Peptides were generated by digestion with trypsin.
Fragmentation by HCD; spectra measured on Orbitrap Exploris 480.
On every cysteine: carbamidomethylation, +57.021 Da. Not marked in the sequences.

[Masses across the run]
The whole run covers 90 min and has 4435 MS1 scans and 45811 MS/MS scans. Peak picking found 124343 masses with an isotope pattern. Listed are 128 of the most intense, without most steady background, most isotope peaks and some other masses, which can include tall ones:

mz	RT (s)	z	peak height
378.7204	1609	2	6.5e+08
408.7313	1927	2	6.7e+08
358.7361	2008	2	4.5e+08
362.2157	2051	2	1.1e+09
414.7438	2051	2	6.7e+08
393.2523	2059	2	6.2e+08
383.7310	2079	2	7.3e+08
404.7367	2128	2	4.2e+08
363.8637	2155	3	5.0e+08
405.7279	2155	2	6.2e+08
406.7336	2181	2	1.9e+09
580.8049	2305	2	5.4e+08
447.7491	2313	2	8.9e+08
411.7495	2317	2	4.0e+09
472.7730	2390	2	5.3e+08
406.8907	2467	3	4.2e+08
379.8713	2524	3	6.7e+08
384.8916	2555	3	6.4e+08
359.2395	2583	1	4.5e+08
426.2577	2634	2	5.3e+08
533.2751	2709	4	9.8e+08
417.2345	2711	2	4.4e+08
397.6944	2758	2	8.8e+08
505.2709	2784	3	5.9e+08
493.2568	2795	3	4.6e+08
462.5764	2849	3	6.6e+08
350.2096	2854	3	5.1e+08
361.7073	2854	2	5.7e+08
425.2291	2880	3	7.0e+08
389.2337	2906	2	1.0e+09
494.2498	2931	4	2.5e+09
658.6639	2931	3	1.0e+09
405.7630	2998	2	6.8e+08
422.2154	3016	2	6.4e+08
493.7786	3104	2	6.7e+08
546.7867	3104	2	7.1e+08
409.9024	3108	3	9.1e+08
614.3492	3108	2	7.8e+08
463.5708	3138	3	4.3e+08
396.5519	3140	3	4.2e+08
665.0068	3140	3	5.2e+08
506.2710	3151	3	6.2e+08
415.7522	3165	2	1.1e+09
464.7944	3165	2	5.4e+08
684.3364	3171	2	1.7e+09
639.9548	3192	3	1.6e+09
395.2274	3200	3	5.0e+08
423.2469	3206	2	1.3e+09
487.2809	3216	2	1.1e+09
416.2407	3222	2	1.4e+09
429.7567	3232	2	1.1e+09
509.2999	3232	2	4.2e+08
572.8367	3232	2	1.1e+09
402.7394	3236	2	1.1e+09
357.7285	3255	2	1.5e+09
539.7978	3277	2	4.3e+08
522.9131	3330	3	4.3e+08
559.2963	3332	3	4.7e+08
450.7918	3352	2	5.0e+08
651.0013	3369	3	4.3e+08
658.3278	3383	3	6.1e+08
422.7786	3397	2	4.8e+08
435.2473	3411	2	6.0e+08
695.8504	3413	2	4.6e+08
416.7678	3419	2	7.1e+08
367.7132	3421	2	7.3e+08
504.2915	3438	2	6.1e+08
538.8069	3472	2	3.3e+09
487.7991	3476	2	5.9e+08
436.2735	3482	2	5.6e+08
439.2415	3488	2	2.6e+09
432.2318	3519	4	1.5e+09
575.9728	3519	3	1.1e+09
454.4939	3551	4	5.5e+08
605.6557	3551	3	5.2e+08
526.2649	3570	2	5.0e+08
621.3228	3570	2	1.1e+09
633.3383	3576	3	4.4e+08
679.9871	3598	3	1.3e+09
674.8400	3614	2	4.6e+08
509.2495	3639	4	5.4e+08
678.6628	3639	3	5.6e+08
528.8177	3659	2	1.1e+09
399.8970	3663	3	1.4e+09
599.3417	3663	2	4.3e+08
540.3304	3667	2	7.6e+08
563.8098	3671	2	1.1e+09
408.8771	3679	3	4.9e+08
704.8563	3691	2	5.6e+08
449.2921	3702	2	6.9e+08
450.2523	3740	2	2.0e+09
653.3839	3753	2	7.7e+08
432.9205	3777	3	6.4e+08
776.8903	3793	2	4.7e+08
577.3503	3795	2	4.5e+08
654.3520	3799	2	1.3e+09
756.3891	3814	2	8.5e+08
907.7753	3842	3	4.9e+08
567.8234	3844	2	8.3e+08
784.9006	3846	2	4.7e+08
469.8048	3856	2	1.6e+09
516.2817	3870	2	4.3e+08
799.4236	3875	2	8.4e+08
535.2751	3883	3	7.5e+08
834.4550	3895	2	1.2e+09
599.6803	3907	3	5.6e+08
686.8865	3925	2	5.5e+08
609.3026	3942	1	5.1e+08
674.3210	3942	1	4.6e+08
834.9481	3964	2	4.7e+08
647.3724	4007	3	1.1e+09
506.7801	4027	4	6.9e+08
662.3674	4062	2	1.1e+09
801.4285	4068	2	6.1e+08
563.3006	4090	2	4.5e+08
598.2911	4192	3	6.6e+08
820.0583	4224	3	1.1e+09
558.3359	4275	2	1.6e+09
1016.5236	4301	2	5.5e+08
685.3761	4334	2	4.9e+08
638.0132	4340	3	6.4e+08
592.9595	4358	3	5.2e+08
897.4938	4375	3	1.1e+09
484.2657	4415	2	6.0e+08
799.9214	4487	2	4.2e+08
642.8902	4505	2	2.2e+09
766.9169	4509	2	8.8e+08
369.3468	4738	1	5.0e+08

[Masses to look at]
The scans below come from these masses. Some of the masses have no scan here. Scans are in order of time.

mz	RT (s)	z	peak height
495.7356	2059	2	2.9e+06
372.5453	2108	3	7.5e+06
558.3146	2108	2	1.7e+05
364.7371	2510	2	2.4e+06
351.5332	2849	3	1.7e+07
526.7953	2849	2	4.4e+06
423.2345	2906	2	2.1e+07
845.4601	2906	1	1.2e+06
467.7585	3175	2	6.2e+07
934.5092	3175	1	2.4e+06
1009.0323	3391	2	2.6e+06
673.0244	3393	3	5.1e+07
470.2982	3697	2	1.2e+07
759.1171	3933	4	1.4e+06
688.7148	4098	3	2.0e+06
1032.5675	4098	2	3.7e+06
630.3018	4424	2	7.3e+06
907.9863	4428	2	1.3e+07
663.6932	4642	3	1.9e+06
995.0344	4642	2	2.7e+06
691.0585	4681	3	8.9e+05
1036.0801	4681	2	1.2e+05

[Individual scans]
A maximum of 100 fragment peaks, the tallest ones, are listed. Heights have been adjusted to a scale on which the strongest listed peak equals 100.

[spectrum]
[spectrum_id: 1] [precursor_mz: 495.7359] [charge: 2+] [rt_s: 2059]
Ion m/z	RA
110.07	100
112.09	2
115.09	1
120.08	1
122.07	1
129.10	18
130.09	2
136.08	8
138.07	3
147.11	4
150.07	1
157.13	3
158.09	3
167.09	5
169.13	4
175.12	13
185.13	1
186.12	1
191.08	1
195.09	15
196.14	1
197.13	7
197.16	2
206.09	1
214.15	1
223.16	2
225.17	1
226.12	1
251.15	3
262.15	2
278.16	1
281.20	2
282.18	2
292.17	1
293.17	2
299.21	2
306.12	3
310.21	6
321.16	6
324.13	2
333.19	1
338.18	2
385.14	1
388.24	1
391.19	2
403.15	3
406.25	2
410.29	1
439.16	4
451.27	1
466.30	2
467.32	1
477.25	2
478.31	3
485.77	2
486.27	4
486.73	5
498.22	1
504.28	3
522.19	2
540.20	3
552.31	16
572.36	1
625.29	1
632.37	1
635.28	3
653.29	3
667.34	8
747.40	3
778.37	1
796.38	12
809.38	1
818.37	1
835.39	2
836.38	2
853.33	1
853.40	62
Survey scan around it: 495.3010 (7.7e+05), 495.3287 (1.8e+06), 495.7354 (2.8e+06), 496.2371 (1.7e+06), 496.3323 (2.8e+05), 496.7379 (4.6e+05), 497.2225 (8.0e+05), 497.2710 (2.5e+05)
Ions assigned:
110.07,H immonium
112.09,R-NH3 immonium
136.08,Y immonium
158.09,y1-NH3
167.09,a2
175.12,y1
195.09,b2
306.12,b3-H2O
321.16,y2-NH3
324.13,b3
338.18,y2
403.15,int. GEDT
439.16,b4
451.27,y3
486.73,parent-H2O 2+
522.19,b5-H2O
540.20,b5
552.31,y4
625.29,a6
635.28,b6-H2O
653.29,b6
667.34,y5
778.37,y6-H2O
796.38,y6
835.39,y7-H2O
836.38,y7-NH3
853.40,y7
Leading candidate: HGEDTIYR (99%)

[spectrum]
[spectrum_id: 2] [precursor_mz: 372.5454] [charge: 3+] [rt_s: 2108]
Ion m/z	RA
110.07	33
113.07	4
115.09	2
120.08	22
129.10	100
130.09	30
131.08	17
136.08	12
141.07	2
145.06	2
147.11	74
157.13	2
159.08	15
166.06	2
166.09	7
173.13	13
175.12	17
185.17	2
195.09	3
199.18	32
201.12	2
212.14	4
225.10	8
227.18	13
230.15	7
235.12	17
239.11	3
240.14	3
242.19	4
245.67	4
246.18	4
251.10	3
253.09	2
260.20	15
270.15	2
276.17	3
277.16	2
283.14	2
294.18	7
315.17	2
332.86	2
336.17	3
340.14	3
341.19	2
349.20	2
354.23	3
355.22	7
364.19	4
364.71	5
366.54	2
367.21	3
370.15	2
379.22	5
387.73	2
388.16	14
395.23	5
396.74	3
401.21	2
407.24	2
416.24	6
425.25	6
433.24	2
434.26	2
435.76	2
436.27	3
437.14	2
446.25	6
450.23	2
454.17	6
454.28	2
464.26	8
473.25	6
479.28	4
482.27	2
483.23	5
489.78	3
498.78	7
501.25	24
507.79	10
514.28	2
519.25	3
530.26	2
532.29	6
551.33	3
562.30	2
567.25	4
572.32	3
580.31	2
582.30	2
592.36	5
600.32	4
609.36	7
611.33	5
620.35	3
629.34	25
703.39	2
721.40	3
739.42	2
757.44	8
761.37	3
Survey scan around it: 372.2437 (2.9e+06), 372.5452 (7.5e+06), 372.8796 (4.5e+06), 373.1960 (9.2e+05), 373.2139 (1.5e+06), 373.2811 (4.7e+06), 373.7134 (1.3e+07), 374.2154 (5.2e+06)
Ions assigned:
110.07,H immonium
120.08,F immonium
131.08,a2
141.07,b2-H2O
159.08,b2
166.09,y1
276.17,y2-H2O
277.16,y2-NH3
294.18,y2
315.17,y5 2+
336.17,int. PHT
349.20,int. HTK-H2O
366.54,parent-H2O 3+
367.21,int. HTK
379.22,y6 2+
395.23,y3
435.76,y7 2+
464.26,int. KPHT
479.28,y8 2+
498.78,y9-H2O 2+
507.79,y9 2+
514.28,y4-H2O
532.29,y4
611.33,y5-H2O
629.34,y5
703.39,b7-H2O
721.40,b7
739.42,y6-H2O
757.44,y6
Leading candidate: TGSIKPHTKF (99%)

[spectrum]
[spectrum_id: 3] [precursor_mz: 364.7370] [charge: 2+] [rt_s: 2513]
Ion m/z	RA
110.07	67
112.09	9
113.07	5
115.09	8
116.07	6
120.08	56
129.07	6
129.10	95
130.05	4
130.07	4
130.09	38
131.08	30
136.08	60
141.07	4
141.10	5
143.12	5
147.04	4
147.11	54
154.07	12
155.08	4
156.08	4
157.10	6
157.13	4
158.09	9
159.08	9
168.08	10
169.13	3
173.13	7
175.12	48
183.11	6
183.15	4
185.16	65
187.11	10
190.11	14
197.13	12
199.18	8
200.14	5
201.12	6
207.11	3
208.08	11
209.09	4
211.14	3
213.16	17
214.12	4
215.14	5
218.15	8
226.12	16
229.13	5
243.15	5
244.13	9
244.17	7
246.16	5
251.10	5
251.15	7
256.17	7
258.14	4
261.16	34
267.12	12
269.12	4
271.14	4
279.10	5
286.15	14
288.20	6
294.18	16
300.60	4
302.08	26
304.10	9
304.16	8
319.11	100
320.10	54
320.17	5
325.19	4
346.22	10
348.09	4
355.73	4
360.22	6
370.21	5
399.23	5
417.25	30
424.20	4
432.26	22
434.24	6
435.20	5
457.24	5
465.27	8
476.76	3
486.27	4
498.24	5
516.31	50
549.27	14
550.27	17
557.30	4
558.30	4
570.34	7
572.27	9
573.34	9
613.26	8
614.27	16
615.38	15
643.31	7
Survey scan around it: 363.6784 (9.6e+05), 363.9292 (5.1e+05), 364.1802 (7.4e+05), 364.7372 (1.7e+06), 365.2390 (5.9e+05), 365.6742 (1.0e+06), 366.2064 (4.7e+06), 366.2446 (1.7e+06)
Ions assigned:
129.10,y1-H2O
130.09,y1-NH3
147.11,y1
185.16,a2
213.16,b2
243.15,y2-H2O
244.13,y2-NH3
256.17,int. VVG
261.16,y2
271.14,int. GVN
360.22,y3
370.21,int. VGVN
399.23,y4-H2O
417.25,y4
516.31,y5
615.38,y6
Leading candidate: IVVGVNK (95%)

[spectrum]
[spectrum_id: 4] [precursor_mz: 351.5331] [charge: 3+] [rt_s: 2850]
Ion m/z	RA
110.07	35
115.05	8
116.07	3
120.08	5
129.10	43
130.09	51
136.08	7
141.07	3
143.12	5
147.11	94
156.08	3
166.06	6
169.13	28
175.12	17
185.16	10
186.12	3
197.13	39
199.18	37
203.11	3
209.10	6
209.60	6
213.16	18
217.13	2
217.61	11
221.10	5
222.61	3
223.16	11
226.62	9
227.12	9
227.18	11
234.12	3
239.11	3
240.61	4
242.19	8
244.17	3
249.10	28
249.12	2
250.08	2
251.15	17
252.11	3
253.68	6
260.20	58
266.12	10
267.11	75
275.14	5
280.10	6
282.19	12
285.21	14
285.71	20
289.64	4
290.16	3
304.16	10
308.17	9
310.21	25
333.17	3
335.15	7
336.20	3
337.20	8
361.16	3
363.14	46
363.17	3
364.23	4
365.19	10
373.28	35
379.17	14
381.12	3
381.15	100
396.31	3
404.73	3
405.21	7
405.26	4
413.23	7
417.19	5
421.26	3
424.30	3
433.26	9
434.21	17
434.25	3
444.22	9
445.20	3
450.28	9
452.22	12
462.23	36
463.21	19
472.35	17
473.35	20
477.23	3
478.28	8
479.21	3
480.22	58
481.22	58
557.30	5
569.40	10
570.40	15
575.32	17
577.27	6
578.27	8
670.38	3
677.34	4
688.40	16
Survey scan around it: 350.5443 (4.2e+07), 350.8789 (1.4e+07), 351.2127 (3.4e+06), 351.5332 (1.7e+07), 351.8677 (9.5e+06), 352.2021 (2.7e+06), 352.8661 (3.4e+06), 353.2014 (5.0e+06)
Ions assigned:
110.07,H immonium
115.05,b2
175.12,y1
203.11,y3 2+
222.61,y4-H2O 2+
304.16,y2
337.20,a4
365.19,b4
405.21,y3
413.23,y7 2+
444.22,y4-H2O
445.20,y4-NH3
450.28,a5
462.23,y4
478.28,b5
557.30,y5-H2O
575.32,y5
670.38,y6-H2O
688.40,y6
Leading candidate: GGLHIIGTER (90%)

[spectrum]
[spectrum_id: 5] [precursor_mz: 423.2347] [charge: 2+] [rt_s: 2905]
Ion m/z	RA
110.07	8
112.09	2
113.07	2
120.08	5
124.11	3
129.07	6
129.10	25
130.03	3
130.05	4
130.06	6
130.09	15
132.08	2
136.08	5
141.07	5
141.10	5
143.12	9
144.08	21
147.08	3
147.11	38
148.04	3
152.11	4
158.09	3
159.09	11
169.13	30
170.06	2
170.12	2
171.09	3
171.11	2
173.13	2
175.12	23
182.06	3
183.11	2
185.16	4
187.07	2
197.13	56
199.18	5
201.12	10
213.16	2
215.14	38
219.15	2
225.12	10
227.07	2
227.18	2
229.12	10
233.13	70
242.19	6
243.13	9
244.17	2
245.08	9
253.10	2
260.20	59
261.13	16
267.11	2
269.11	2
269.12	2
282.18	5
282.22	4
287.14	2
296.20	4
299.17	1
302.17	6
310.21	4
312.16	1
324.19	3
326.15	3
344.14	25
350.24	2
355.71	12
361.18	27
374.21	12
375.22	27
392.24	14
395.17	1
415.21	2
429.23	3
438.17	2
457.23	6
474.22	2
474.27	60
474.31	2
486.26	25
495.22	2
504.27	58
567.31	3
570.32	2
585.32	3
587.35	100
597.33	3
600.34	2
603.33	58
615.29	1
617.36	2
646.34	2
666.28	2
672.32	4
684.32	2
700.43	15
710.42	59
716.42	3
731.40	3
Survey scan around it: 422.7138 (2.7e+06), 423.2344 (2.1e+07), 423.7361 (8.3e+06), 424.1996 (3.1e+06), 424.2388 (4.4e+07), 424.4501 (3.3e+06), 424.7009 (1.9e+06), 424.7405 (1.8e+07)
Ions assigned:
129.10,y1-H2O
130.09,y1-NH3
147.11,y1
215.14,a2
225.12,b2-H2O
242.19,y2-H2O
243.13,b2
260.20,y2
302.17,y5 2+
324.19,b3-H2O
344.14,int. VED
375.22,y3
486.26,y4-H2O
504.27,y4
585.32,y5-H2O
603.33,y5
716.42,y6
Leading candidate: ELVEDLK (95%)

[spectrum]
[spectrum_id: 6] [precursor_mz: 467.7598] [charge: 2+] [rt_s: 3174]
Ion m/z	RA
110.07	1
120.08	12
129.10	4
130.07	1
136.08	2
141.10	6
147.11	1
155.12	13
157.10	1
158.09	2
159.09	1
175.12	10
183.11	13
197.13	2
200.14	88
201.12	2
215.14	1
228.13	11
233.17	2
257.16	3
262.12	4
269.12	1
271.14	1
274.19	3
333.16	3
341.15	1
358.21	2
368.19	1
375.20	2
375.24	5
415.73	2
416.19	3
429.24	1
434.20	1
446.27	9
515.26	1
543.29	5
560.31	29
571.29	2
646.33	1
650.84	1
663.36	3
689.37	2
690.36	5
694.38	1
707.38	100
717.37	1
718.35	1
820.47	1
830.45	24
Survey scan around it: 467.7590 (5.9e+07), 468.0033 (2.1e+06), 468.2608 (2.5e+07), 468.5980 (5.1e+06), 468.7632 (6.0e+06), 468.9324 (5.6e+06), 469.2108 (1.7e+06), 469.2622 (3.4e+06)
Ions assigned:
120.08,F immonium
158.09,y1-NH3
175.12,y1
183.11,int. TV-H2O
200.14,a2
201.12,int. TV
228.13,b2
257.16,y2-NH3
262.12,int. FN
274.19,y2
333.16,int. FNA
358.21,y3-NH3
375.20,b3
375.24,y3
429.24,y4-NH3
434.20,int. FNAT
446.27,y4
543.29,y5-NH3
560.31,y5
689.37,y6-H2O
690.36,y6-NH3
707.38,y6
820.47,y7
Leading candidate: NIFNATVR (99%)

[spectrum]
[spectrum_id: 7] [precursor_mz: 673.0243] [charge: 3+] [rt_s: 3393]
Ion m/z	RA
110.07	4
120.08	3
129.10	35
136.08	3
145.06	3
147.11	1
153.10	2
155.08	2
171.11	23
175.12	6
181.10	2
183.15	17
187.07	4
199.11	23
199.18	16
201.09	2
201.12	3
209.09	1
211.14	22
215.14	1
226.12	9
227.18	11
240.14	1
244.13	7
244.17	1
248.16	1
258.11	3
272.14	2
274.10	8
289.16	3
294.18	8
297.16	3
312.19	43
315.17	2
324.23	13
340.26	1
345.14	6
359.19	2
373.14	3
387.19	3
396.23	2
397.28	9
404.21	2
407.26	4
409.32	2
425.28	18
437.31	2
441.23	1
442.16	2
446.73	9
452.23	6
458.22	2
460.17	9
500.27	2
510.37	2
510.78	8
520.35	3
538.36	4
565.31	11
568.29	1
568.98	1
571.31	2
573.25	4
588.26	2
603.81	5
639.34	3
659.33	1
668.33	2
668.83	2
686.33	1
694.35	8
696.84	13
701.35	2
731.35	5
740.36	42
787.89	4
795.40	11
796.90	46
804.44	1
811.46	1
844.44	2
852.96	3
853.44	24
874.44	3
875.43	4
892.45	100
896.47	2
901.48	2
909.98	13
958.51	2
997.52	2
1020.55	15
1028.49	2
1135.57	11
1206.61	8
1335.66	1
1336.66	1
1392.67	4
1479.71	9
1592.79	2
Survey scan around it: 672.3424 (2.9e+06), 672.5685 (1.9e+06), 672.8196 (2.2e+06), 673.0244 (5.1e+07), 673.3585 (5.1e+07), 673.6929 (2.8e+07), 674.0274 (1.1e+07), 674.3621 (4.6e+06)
Ions assigned:
136.08,Y immonium
145.06,int. SG
171.11,a2
175.12,y1
181.10,b2-H2O
183.15,int. PL-CO
187.07,int. GE
199.11,b2
199.18,int. LI-CO
201.09,int. EA
201.12,int. IS
211.14,int. PL
227.18,int. LI
244.13,int. DK
258.11,int. GEA
272.14,y2-NH3
274.10,int. SGE
289.16,y2
294.18,b3-H2O
312.19,b3
315.17,int. ADK
324.23,int. PLI
340.26,int. LII
345.14,int. SGEA
373.14,int. GEAD
387.19,int. ISGE
397.28,a4
407.26,b4-H2O
425.28,b4
437.31,int. PLII
441.23,int. PTEL
446.73,y7 2+
452.23,y3
510.78,y8 2+
520.35,b5-H2O
538.36,b5
565.31,y4
568.29,y9 2+
603.81,y10 2+
639.34,y17 3+
659.33,y11-H2O 2+
668.33,y11 2+
668.83,y11 2+ iso1
694.35,y5
696.84,y12 2+
731.35,y13-H2O 2+
740.36,y13 2+
787.89,y14-H2O 2+
795.40,y6
796.90,y14 2+
811.46,b8
844.44,y15-H2O 2+
853.44,y15 2+
874.44,y7-H2O
875.43,y7-NH3
892.45,y7
901.48,y16-NH3 2+
909.98,y16 2+
958.51,y17 2+
997.52,b10
1020.55,y8
1135.57,y9
1206.61,y10
1335.66,y11
1336.66,y11 iso1
1392.67,y12
1479.71,y13
1592.79,y14
Leading candidate: TPLIISGEADKPTELYNR (99%)

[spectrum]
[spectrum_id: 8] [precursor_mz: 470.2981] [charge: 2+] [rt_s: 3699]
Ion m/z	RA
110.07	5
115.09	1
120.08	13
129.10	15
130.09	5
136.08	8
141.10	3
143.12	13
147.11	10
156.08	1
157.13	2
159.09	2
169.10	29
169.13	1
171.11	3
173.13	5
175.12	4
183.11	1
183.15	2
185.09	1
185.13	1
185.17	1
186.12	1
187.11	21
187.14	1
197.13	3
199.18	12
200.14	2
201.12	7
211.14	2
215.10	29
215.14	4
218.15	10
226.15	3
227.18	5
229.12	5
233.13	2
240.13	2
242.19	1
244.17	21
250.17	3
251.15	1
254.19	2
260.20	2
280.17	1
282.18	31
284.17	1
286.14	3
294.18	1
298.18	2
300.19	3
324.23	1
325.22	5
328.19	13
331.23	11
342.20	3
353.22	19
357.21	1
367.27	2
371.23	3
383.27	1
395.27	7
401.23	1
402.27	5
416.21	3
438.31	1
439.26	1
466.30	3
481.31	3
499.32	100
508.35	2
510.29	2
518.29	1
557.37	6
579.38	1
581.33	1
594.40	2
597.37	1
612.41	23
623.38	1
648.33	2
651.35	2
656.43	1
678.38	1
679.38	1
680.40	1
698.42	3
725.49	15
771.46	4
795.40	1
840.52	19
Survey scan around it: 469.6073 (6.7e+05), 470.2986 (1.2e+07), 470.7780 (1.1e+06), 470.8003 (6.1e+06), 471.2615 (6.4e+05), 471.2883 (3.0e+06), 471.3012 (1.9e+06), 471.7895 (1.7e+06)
Ions assigned:
129.10,y1-H2O
130.09,y1-NH3
141.10,int. PA-CO
147.11,y1
157.13,int. AL-CO
169.10,int. PA
183.15,int. IP-CO
185.13,int. AL
187.11,a2
199.18,int. II-CO
200.14,y2-H2O
201.12,y2-NH3
211.14,int. IP
215.10,b2
218.15,y2
227.18,int. II
229.12,int. DI
250.17,y5 2+
282.18,int. IPA
300.19,a3
324.23,int. IIP
328.19,b3
331.23,y3
342.20,int. DII
353.22,int. PALA
395.27,int. IIPA
402.27,y4
439.26,int. DIIP
499.32,y5
612.41,y6
725.49,y7
840.52,y8
Leading candidate: VDIIPALAK (99%)

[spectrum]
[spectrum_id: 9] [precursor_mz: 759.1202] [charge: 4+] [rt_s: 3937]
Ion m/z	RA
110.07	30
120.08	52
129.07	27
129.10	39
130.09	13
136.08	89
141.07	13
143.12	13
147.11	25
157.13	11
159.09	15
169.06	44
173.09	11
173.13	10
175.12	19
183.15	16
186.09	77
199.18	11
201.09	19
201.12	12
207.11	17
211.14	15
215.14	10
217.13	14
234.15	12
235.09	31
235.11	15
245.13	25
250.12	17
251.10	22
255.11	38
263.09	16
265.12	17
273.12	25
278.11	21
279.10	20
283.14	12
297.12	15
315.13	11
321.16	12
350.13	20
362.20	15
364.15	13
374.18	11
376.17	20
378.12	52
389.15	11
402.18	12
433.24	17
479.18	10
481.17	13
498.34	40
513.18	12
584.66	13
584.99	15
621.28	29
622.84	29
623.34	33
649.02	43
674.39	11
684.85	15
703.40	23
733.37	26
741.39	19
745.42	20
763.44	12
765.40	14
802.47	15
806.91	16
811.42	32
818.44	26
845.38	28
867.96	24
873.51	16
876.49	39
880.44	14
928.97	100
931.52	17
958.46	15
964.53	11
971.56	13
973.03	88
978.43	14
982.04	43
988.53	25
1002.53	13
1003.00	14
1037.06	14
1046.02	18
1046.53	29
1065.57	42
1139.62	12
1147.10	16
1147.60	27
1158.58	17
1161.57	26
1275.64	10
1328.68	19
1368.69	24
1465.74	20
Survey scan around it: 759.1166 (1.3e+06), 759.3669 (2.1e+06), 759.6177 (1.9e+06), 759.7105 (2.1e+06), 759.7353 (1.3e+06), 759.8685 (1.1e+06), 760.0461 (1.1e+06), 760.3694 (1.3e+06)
Ions assigned:
110.07,H immonium
129.10,y1-H2O
130.09,y1-NH3
136.08,Y immonium
147.11,y1
186.09,int. GGA
235.09,a2
263.09,b2
278.11,int. YGG
283.14,int. GGAP
350.13,int. DYA
364.15,int. YAE
378.12,b3
479.18,int. DYAE
481.17,int. MDYA
621.28,y6
649.02,y19 3+
733.37,y14 2+
811.42,y16 2+
845.38,y8
867.96,y17 2+
958.46,y9
973.03,y19 2+
1037.06,y21 2+
1065.57,y22 2+
1147.10,y23 2+
1147.60,y23 2+ iso1
1158.58,y11
1328.68,y13
1465.74,y14
Leading candidate: MMDYAEYGGAPLLGVHGISIISHGSSNEK (99%)

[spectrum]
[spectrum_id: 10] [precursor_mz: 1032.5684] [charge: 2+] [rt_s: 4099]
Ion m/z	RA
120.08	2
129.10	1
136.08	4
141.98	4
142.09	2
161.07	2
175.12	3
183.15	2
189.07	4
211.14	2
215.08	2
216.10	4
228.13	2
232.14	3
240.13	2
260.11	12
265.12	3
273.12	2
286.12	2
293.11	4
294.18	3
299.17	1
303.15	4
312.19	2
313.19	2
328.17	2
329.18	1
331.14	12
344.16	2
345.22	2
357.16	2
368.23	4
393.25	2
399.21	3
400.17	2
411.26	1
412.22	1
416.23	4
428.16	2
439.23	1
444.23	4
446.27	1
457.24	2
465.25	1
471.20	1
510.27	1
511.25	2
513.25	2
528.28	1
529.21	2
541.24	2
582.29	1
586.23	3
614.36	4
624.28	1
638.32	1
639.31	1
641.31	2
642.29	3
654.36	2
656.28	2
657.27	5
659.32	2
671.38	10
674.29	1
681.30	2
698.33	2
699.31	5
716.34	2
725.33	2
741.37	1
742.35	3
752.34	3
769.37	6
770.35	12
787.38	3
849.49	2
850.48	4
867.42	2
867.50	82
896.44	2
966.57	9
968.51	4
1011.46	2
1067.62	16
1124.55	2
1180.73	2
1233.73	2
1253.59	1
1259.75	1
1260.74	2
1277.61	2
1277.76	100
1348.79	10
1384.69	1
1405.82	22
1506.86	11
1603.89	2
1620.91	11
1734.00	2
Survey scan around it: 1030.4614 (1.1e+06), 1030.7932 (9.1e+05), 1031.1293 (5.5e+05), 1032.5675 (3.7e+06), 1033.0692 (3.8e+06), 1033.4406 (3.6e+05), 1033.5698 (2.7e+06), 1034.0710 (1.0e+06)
Ions assigned:
161.07,a2
175.12,y1
183.15,int. PI-CO
189.07,b2
211.14,int. PI
216.10,int. NT
228.13,int. LN
232.14,y2
260.11,b3
273.12,int. NTG
294.18,int. PIT-H2O
299.17,int. ALN
303.15,a4
312.19,int. PIT
329.18,int. LNT
331.14,b4
344.16,int. NTGA
345.22,y3
411.26,int. PITV
416.23,a5
444.23,b5
446.27,y4
541.24,b6-NH3
614.36,y6
641.31,b7-H2O
642.29,b7-NH3
654.36,y7-NH3
659.32,b7
671.38,y7
698.33,b8-H2O
699.31,b8-NH3
716.34,b8
769.37,b9-H2O
770.35,b9-NH3
787.38,b9
849.49,y9-H2O
850.48,y9-NH3
867.50,y9
966.57,y10
1067.62,y11
1259.75,y13-H2O
1260.74,y13-NH3
1277.76,y13
1348.79,y14
1405.82,y15
1506.86,y16
1603.89,y17-NH3
1620.91,y17
1734.00,y18
Leading candidate: GMAALNTGAPITVPVGPATLGR (99%)

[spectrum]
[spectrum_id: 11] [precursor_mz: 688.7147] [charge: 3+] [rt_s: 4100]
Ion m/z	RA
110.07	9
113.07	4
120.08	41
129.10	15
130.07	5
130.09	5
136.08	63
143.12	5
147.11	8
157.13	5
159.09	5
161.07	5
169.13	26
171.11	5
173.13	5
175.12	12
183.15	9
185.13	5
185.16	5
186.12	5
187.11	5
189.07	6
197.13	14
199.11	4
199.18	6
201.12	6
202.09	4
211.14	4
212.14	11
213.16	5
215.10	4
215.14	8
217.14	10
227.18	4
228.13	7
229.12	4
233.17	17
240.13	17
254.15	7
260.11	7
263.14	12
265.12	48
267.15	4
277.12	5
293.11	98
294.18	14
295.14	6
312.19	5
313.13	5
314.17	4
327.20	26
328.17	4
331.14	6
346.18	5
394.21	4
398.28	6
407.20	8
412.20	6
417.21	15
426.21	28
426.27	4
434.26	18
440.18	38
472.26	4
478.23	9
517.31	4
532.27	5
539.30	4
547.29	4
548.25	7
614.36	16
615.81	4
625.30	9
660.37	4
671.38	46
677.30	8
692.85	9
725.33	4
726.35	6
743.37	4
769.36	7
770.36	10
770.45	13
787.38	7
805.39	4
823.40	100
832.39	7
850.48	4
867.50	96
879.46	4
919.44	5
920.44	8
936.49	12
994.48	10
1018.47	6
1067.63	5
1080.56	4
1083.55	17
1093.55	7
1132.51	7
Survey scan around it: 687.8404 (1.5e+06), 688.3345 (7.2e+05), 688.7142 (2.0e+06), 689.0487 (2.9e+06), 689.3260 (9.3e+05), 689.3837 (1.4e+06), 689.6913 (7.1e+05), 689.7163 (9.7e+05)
The same neutral mass as scan 10, at another charge and at about the same time. Recurring here: that scan's b3, b4, b9, y1, y6, y7, y9 and y11.
Ions assigned:
161.07,a2
175.12,y1
189.07,b2
254.15,int. PVG
260.11,b3
294.18,int. PIT-H2O
312.19,int. PIT
313.13,b4-H2O
331.14,b4
426.21,b5-H2O
434.26,y9 2+
517.31,y5
614.36,y6
671.38,y7
769.36,b9-H2O
770.36,b9-NH3
770.45,y8
787.38,b9
850.48,y9-NH3
867.50,y9
1067.63,y11
1080.56,b12-H2O
Leading candidate: GMAALNTGAPITVPVGPATLGR (99%)
Probable second peptide in the scan: YEFIPTFAMEK, charge 2, m/z 688.33; its peaks: y1 147.11, b2 293.11, y3 407.20, b3 440.18, y4 478.23, y5 625.30, y6 726.35, y7 823.40, y8 936.49, y9 1083.55

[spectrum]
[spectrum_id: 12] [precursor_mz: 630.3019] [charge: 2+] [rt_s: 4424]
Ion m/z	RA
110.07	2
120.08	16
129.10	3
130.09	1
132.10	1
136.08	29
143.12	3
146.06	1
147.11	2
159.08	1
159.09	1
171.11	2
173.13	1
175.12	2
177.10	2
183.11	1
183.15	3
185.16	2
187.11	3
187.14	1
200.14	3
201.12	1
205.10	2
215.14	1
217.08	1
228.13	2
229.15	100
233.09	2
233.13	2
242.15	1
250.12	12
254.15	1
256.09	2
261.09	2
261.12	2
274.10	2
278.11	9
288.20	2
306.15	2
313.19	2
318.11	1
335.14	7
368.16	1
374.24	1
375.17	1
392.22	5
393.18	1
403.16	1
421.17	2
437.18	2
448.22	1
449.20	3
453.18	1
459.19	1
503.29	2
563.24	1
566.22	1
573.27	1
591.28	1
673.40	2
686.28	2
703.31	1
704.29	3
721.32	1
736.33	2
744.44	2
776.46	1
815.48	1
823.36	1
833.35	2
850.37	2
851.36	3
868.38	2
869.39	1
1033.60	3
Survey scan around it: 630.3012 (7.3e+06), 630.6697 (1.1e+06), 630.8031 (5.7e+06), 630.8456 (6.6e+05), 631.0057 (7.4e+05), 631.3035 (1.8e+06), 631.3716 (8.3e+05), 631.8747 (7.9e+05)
Ions assigned:
120.08,F immonium
132.10,y1
136.08,Y immonium
143.12,int. GL-CO
159.08,int. TG
171.11,int. GL
177.10,int. GF-CO
205.10,int. GF
217.08,int. DT
229.15,y2
233.13,int. YP-CO
250.12,a2
256.09,int. DTG-H2O
261.09,b2-NH3
261.12,int. YP
274.10,int. DTG
278.11,b2
306.15,int. TGF
318.11,b3-NH3
335.14,b3
368.16,int. GFY
392.22,y3
421.17,int. DTGF
448.22,b4
449.20,int. YGLD
563.24,b5
703.31,b7-H2O
704.29,b7-NH3
721.32,b7
850.37,b8-H2O
851.36,b8-NH3
868.38,b8
Leading candidate: NYGLDTGFYPL (99%)

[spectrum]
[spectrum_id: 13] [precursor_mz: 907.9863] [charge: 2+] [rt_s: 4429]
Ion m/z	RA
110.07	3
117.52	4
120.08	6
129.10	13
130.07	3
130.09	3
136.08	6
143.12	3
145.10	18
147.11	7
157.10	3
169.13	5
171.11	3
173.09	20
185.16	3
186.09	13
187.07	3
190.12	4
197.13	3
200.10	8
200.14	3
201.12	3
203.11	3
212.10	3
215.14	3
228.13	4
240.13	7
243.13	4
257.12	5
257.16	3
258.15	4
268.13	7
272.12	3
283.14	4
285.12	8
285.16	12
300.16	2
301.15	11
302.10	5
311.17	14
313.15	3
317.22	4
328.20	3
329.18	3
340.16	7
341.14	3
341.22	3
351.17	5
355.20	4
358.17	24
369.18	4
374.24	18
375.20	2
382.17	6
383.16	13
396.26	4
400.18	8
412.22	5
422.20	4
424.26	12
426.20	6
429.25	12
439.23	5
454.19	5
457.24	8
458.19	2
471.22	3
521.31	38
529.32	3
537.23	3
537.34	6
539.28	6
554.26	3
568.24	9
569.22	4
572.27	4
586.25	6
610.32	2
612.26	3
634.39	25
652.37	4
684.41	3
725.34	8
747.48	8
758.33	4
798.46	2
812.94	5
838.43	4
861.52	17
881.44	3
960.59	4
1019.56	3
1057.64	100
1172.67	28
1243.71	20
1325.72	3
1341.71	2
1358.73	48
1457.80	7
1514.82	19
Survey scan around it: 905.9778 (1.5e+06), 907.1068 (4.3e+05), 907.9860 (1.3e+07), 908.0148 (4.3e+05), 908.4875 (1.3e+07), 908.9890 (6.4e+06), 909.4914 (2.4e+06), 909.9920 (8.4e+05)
Ions assigned: no ion series assigned
Leading candidate: unidentified

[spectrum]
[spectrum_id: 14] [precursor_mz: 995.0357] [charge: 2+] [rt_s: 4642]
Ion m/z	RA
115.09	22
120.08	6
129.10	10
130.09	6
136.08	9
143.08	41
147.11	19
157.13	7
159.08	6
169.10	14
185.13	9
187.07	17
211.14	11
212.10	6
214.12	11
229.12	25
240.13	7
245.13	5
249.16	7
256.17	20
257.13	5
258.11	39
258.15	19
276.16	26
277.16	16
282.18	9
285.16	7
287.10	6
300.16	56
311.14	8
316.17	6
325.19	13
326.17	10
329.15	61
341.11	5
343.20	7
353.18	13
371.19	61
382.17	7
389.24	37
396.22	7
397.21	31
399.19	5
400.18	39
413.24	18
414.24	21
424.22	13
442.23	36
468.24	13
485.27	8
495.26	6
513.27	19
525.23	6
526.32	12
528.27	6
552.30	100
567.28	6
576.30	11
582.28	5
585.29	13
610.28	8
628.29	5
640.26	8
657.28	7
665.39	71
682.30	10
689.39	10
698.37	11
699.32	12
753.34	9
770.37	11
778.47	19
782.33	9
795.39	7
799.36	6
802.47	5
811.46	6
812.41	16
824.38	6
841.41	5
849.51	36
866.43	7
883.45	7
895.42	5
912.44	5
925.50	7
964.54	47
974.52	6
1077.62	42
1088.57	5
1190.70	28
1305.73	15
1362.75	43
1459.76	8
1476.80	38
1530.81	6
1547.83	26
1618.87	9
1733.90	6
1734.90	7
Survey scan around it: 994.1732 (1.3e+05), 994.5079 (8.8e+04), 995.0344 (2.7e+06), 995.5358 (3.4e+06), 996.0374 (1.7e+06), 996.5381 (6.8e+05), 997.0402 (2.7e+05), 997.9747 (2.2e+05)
Ions assigned:
115.09,a2
129.10,y1-H2O
130.09,y1-NH3
136.08,Y immonium
143.08,b2
147.11,y1
157.13,int. AL-CO
159.08,int. DA-CO
185.13,int. AL
187.07,int. DA
229.12,int. LD
249.16,int. IY-CO
256.17,b3
257.13,int. AAN
258.11,int. DAA
258.15,y2-H2O
276.16,y2
277.16,int. IY
287.10,int. NGD
300.16,int. ALD
343.20,a4
353.18,b4-H2O
371.19,b4
389.24,y3
400.18,int. NGDL
413.24,int. LLDA
414.24,a5
424.22,b5-H2O
442.23,b5
485.27,a6
495.26,b6-H2O
513.27,b6
552.30,y4
610.28,b7-NH3
665.39,y5
778.47,y6
782.33,b9-NH3
799.36,b9
849.51,y7
895.42,b10-NH3
912.44,b10
964.54,y8
1077.62,y9
1190.70,y10
1305.73,y11
1362.75,y12
1459.76,y13-NH3
1476.80,y13
1530.81,y14-NH3
1547.83,y14
1618.87,y15
1733.90,y16
1734.90,y16 iso1
Leading candidate: AALDAANGDLLDAIIYLEK (99%)

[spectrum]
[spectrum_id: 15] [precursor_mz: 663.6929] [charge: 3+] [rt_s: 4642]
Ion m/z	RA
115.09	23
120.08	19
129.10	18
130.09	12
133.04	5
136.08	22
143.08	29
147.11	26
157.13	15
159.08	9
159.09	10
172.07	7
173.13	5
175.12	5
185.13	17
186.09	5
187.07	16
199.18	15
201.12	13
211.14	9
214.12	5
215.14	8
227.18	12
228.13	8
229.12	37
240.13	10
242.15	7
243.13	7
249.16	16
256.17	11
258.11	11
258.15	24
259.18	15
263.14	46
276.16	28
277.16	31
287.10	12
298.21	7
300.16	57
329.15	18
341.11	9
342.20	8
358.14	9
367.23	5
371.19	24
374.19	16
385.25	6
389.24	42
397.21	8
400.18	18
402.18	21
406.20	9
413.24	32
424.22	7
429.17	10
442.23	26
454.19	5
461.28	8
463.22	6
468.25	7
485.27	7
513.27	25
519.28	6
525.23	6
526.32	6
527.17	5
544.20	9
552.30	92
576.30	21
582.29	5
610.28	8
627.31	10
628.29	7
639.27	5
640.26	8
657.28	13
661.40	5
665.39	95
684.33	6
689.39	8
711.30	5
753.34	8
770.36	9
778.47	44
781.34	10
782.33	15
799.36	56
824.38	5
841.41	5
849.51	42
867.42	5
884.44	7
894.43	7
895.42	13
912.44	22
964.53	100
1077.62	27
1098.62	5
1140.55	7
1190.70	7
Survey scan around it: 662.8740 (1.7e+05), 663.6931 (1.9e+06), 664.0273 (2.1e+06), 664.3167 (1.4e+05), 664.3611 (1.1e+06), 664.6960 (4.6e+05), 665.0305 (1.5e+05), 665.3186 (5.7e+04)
Same neutral mass as scan 14, in a different charge state and at about the same time. Recurring here: scan 14's y3, y4, y5, y6, y7, y8, y9 and y10.
Ions assigned:
115.09,a2
129.10,y1-H2O
130.09,y1-NH3
136.08,Y immonium
143.08,b2
147.11,y1
157.13,int. AL-CO
159.08,int. DA-CO
172.07,int. NG
185.13,int. AL
186.09,int. AN
187.07,int. DA
199.18,int. LL-CO
201.12,int. LD-CO
215.14,int. LE-CO
227.18,int. LL
229.12,int. LD
243.13,int. LE
249.16,int. IY-CO
256.17,b3
258.11,int. DAA
258.15,y2-H2O
276.16,y2
277.16,int. IY
287.10,int. NGD
298.21,int. AII
300.16,int. ALD
342.20,int. DLL
358.14,int. ANGD
371.19,b4
389.24,y3
400.18,int. NGDL
406.20,int. YLE
413.24,int. LLDA
424.22,b5-H2O
442.23,b5
461.28,int. AIIY
485.27,a6
513.27,b6
519.28,int. IYLE
552.30,y4
610.28,b7-NH3
627.31,b7
665.39,y5
684.33,b8
778.47,y6
781.34,b9-H2O
782.33,b9-NH3
799.36,b9
849.51,y7
884.44,a10
894.43,b10-H2O
895.42,b10-NH3
912.44,b10
964.53,y8
1077.62,y9
1140.55,b12
1190.70,y10
Leading candidate: AALDAANGDLLDAIIYLEK (99%)

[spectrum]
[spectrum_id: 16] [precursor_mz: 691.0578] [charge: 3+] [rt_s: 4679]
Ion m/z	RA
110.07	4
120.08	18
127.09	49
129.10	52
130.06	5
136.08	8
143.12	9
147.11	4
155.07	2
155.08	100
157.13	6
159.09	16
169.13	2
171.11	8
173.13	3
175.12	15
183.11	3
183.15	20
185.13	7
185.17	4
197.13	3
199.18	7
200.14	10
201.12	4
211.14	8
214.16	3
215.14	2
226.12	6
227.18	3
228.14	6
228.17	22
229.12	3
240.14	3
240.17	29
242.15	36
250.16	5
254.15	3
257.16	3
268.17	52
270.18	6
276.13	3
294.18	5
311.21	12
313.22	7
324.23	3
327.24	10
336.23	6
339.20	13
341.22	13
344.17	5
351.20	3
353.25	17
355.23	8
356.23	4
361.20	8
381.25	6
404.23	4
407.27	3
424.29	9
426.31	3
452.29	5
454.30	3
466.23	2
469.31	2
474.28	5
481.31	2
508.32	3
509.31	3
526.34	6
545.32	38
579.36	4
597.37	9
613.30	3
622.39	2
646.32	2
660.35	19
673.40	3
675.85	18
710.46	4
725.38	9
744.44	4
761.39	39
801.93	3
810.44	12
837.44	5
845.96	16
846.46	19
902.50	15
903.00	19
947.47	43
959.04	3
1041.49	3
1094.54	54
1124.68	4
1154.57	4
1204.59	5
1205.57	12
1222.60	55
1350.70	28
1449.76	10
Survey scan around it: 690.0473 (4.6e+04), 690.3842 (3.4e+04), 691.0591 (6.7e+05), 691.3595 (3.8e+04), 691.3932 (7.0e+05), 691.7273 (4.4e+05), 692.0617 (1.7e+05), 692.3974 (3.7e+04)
Ions assigned:
120.08,F immonium
127.09,a2
143.12,int. GI-CO
155.08,b2
157.13,int. IA-CO
159.09,W immonium
171.11,int. GI
175.12,y1
183.15,int. PI-CO
185.13,int. IA
199.18,int. II-CO
211.14,int. PI
227.18,int. II
228.17,int. VK
240.17,a3
242.15,int. IAG
250.16,b3-H2O
257.16,int. KQ
268.17,b3
270.18,int. GIV
276.13,int. QF
324.23,int. PII
341.22,int. AGIV
344.17,y2-NH3
353.25,a4
355.23,int. IIAG
356.23,int. VKQ
361.20,y2
381.25,b4
404.23,int. KQF
424.29,a5
452.29,b5
469.31,int. IVKQ
474.28,y3
481.31,a6
509.31,b6
545.32,y4
622.39,b7
660.35,y5
675.85,y10 2+
725.38,y11 2+
761.39,y6
801.93,y13-NH3 2+
810.44,y13 2+
837.44,y14-NH3 2+
845.96,y14 2+
846.46,y14 2+ iso1
902.50,y15 2+
903.00,y15 2+ iso1
947.47,y7
959.04,y16 2+
1094.54,y8
1124.68,b11
1204.59,y9-H2O
1205.57,y9-NH3
1222.60,y9
1350.70,y10
1449.76,y11
Leading candidate: GPIIAGIVKQFWTDAIWR (99%)

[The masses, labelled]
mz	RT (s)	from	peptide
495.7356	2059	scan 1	HGEDTIYR
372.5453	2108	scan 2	TGSIKPHTKF
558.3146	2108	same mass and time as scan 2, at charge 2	TGSIKPHTKF
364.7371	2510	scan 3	IVVGVNK
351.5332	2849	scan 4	GGLHIIGTER
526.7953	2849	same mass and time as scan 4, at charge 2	GGLHIIGTER
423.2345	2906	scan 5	ELVEDLK
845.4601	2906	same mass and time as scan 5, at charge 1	ELVEDLK
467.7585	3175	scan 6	NIFNATVR
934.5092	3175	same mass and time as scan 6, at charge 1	NIFNATVR
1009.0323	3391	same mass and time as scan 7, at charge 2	TPLIISGEADKPTELYNR
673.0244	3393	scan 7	TPLIISGEADKPTELYNR
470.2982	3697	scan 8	VDIIPALAK
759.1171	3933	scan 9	MMDYAEYGGAPLLGVHGISIISHGSSNEK
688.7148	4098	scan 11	GMAALNTGAPITVPVGPATLGR
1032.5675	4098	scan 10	GMAALNTGAPITVPVGPATLGR
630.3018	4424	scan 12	NYGLDTGFYPL
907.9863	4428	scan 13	no label
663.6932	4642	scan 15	AALDAANGDLLDAIIYLEK
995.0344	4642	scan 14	AALDAANGDLLDAIIYLEK
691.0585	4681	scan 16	GPIIAGIVKQFWTDAIWR
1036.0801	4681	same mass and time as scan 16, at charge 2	GPIIAGIVKQFWTDAIWR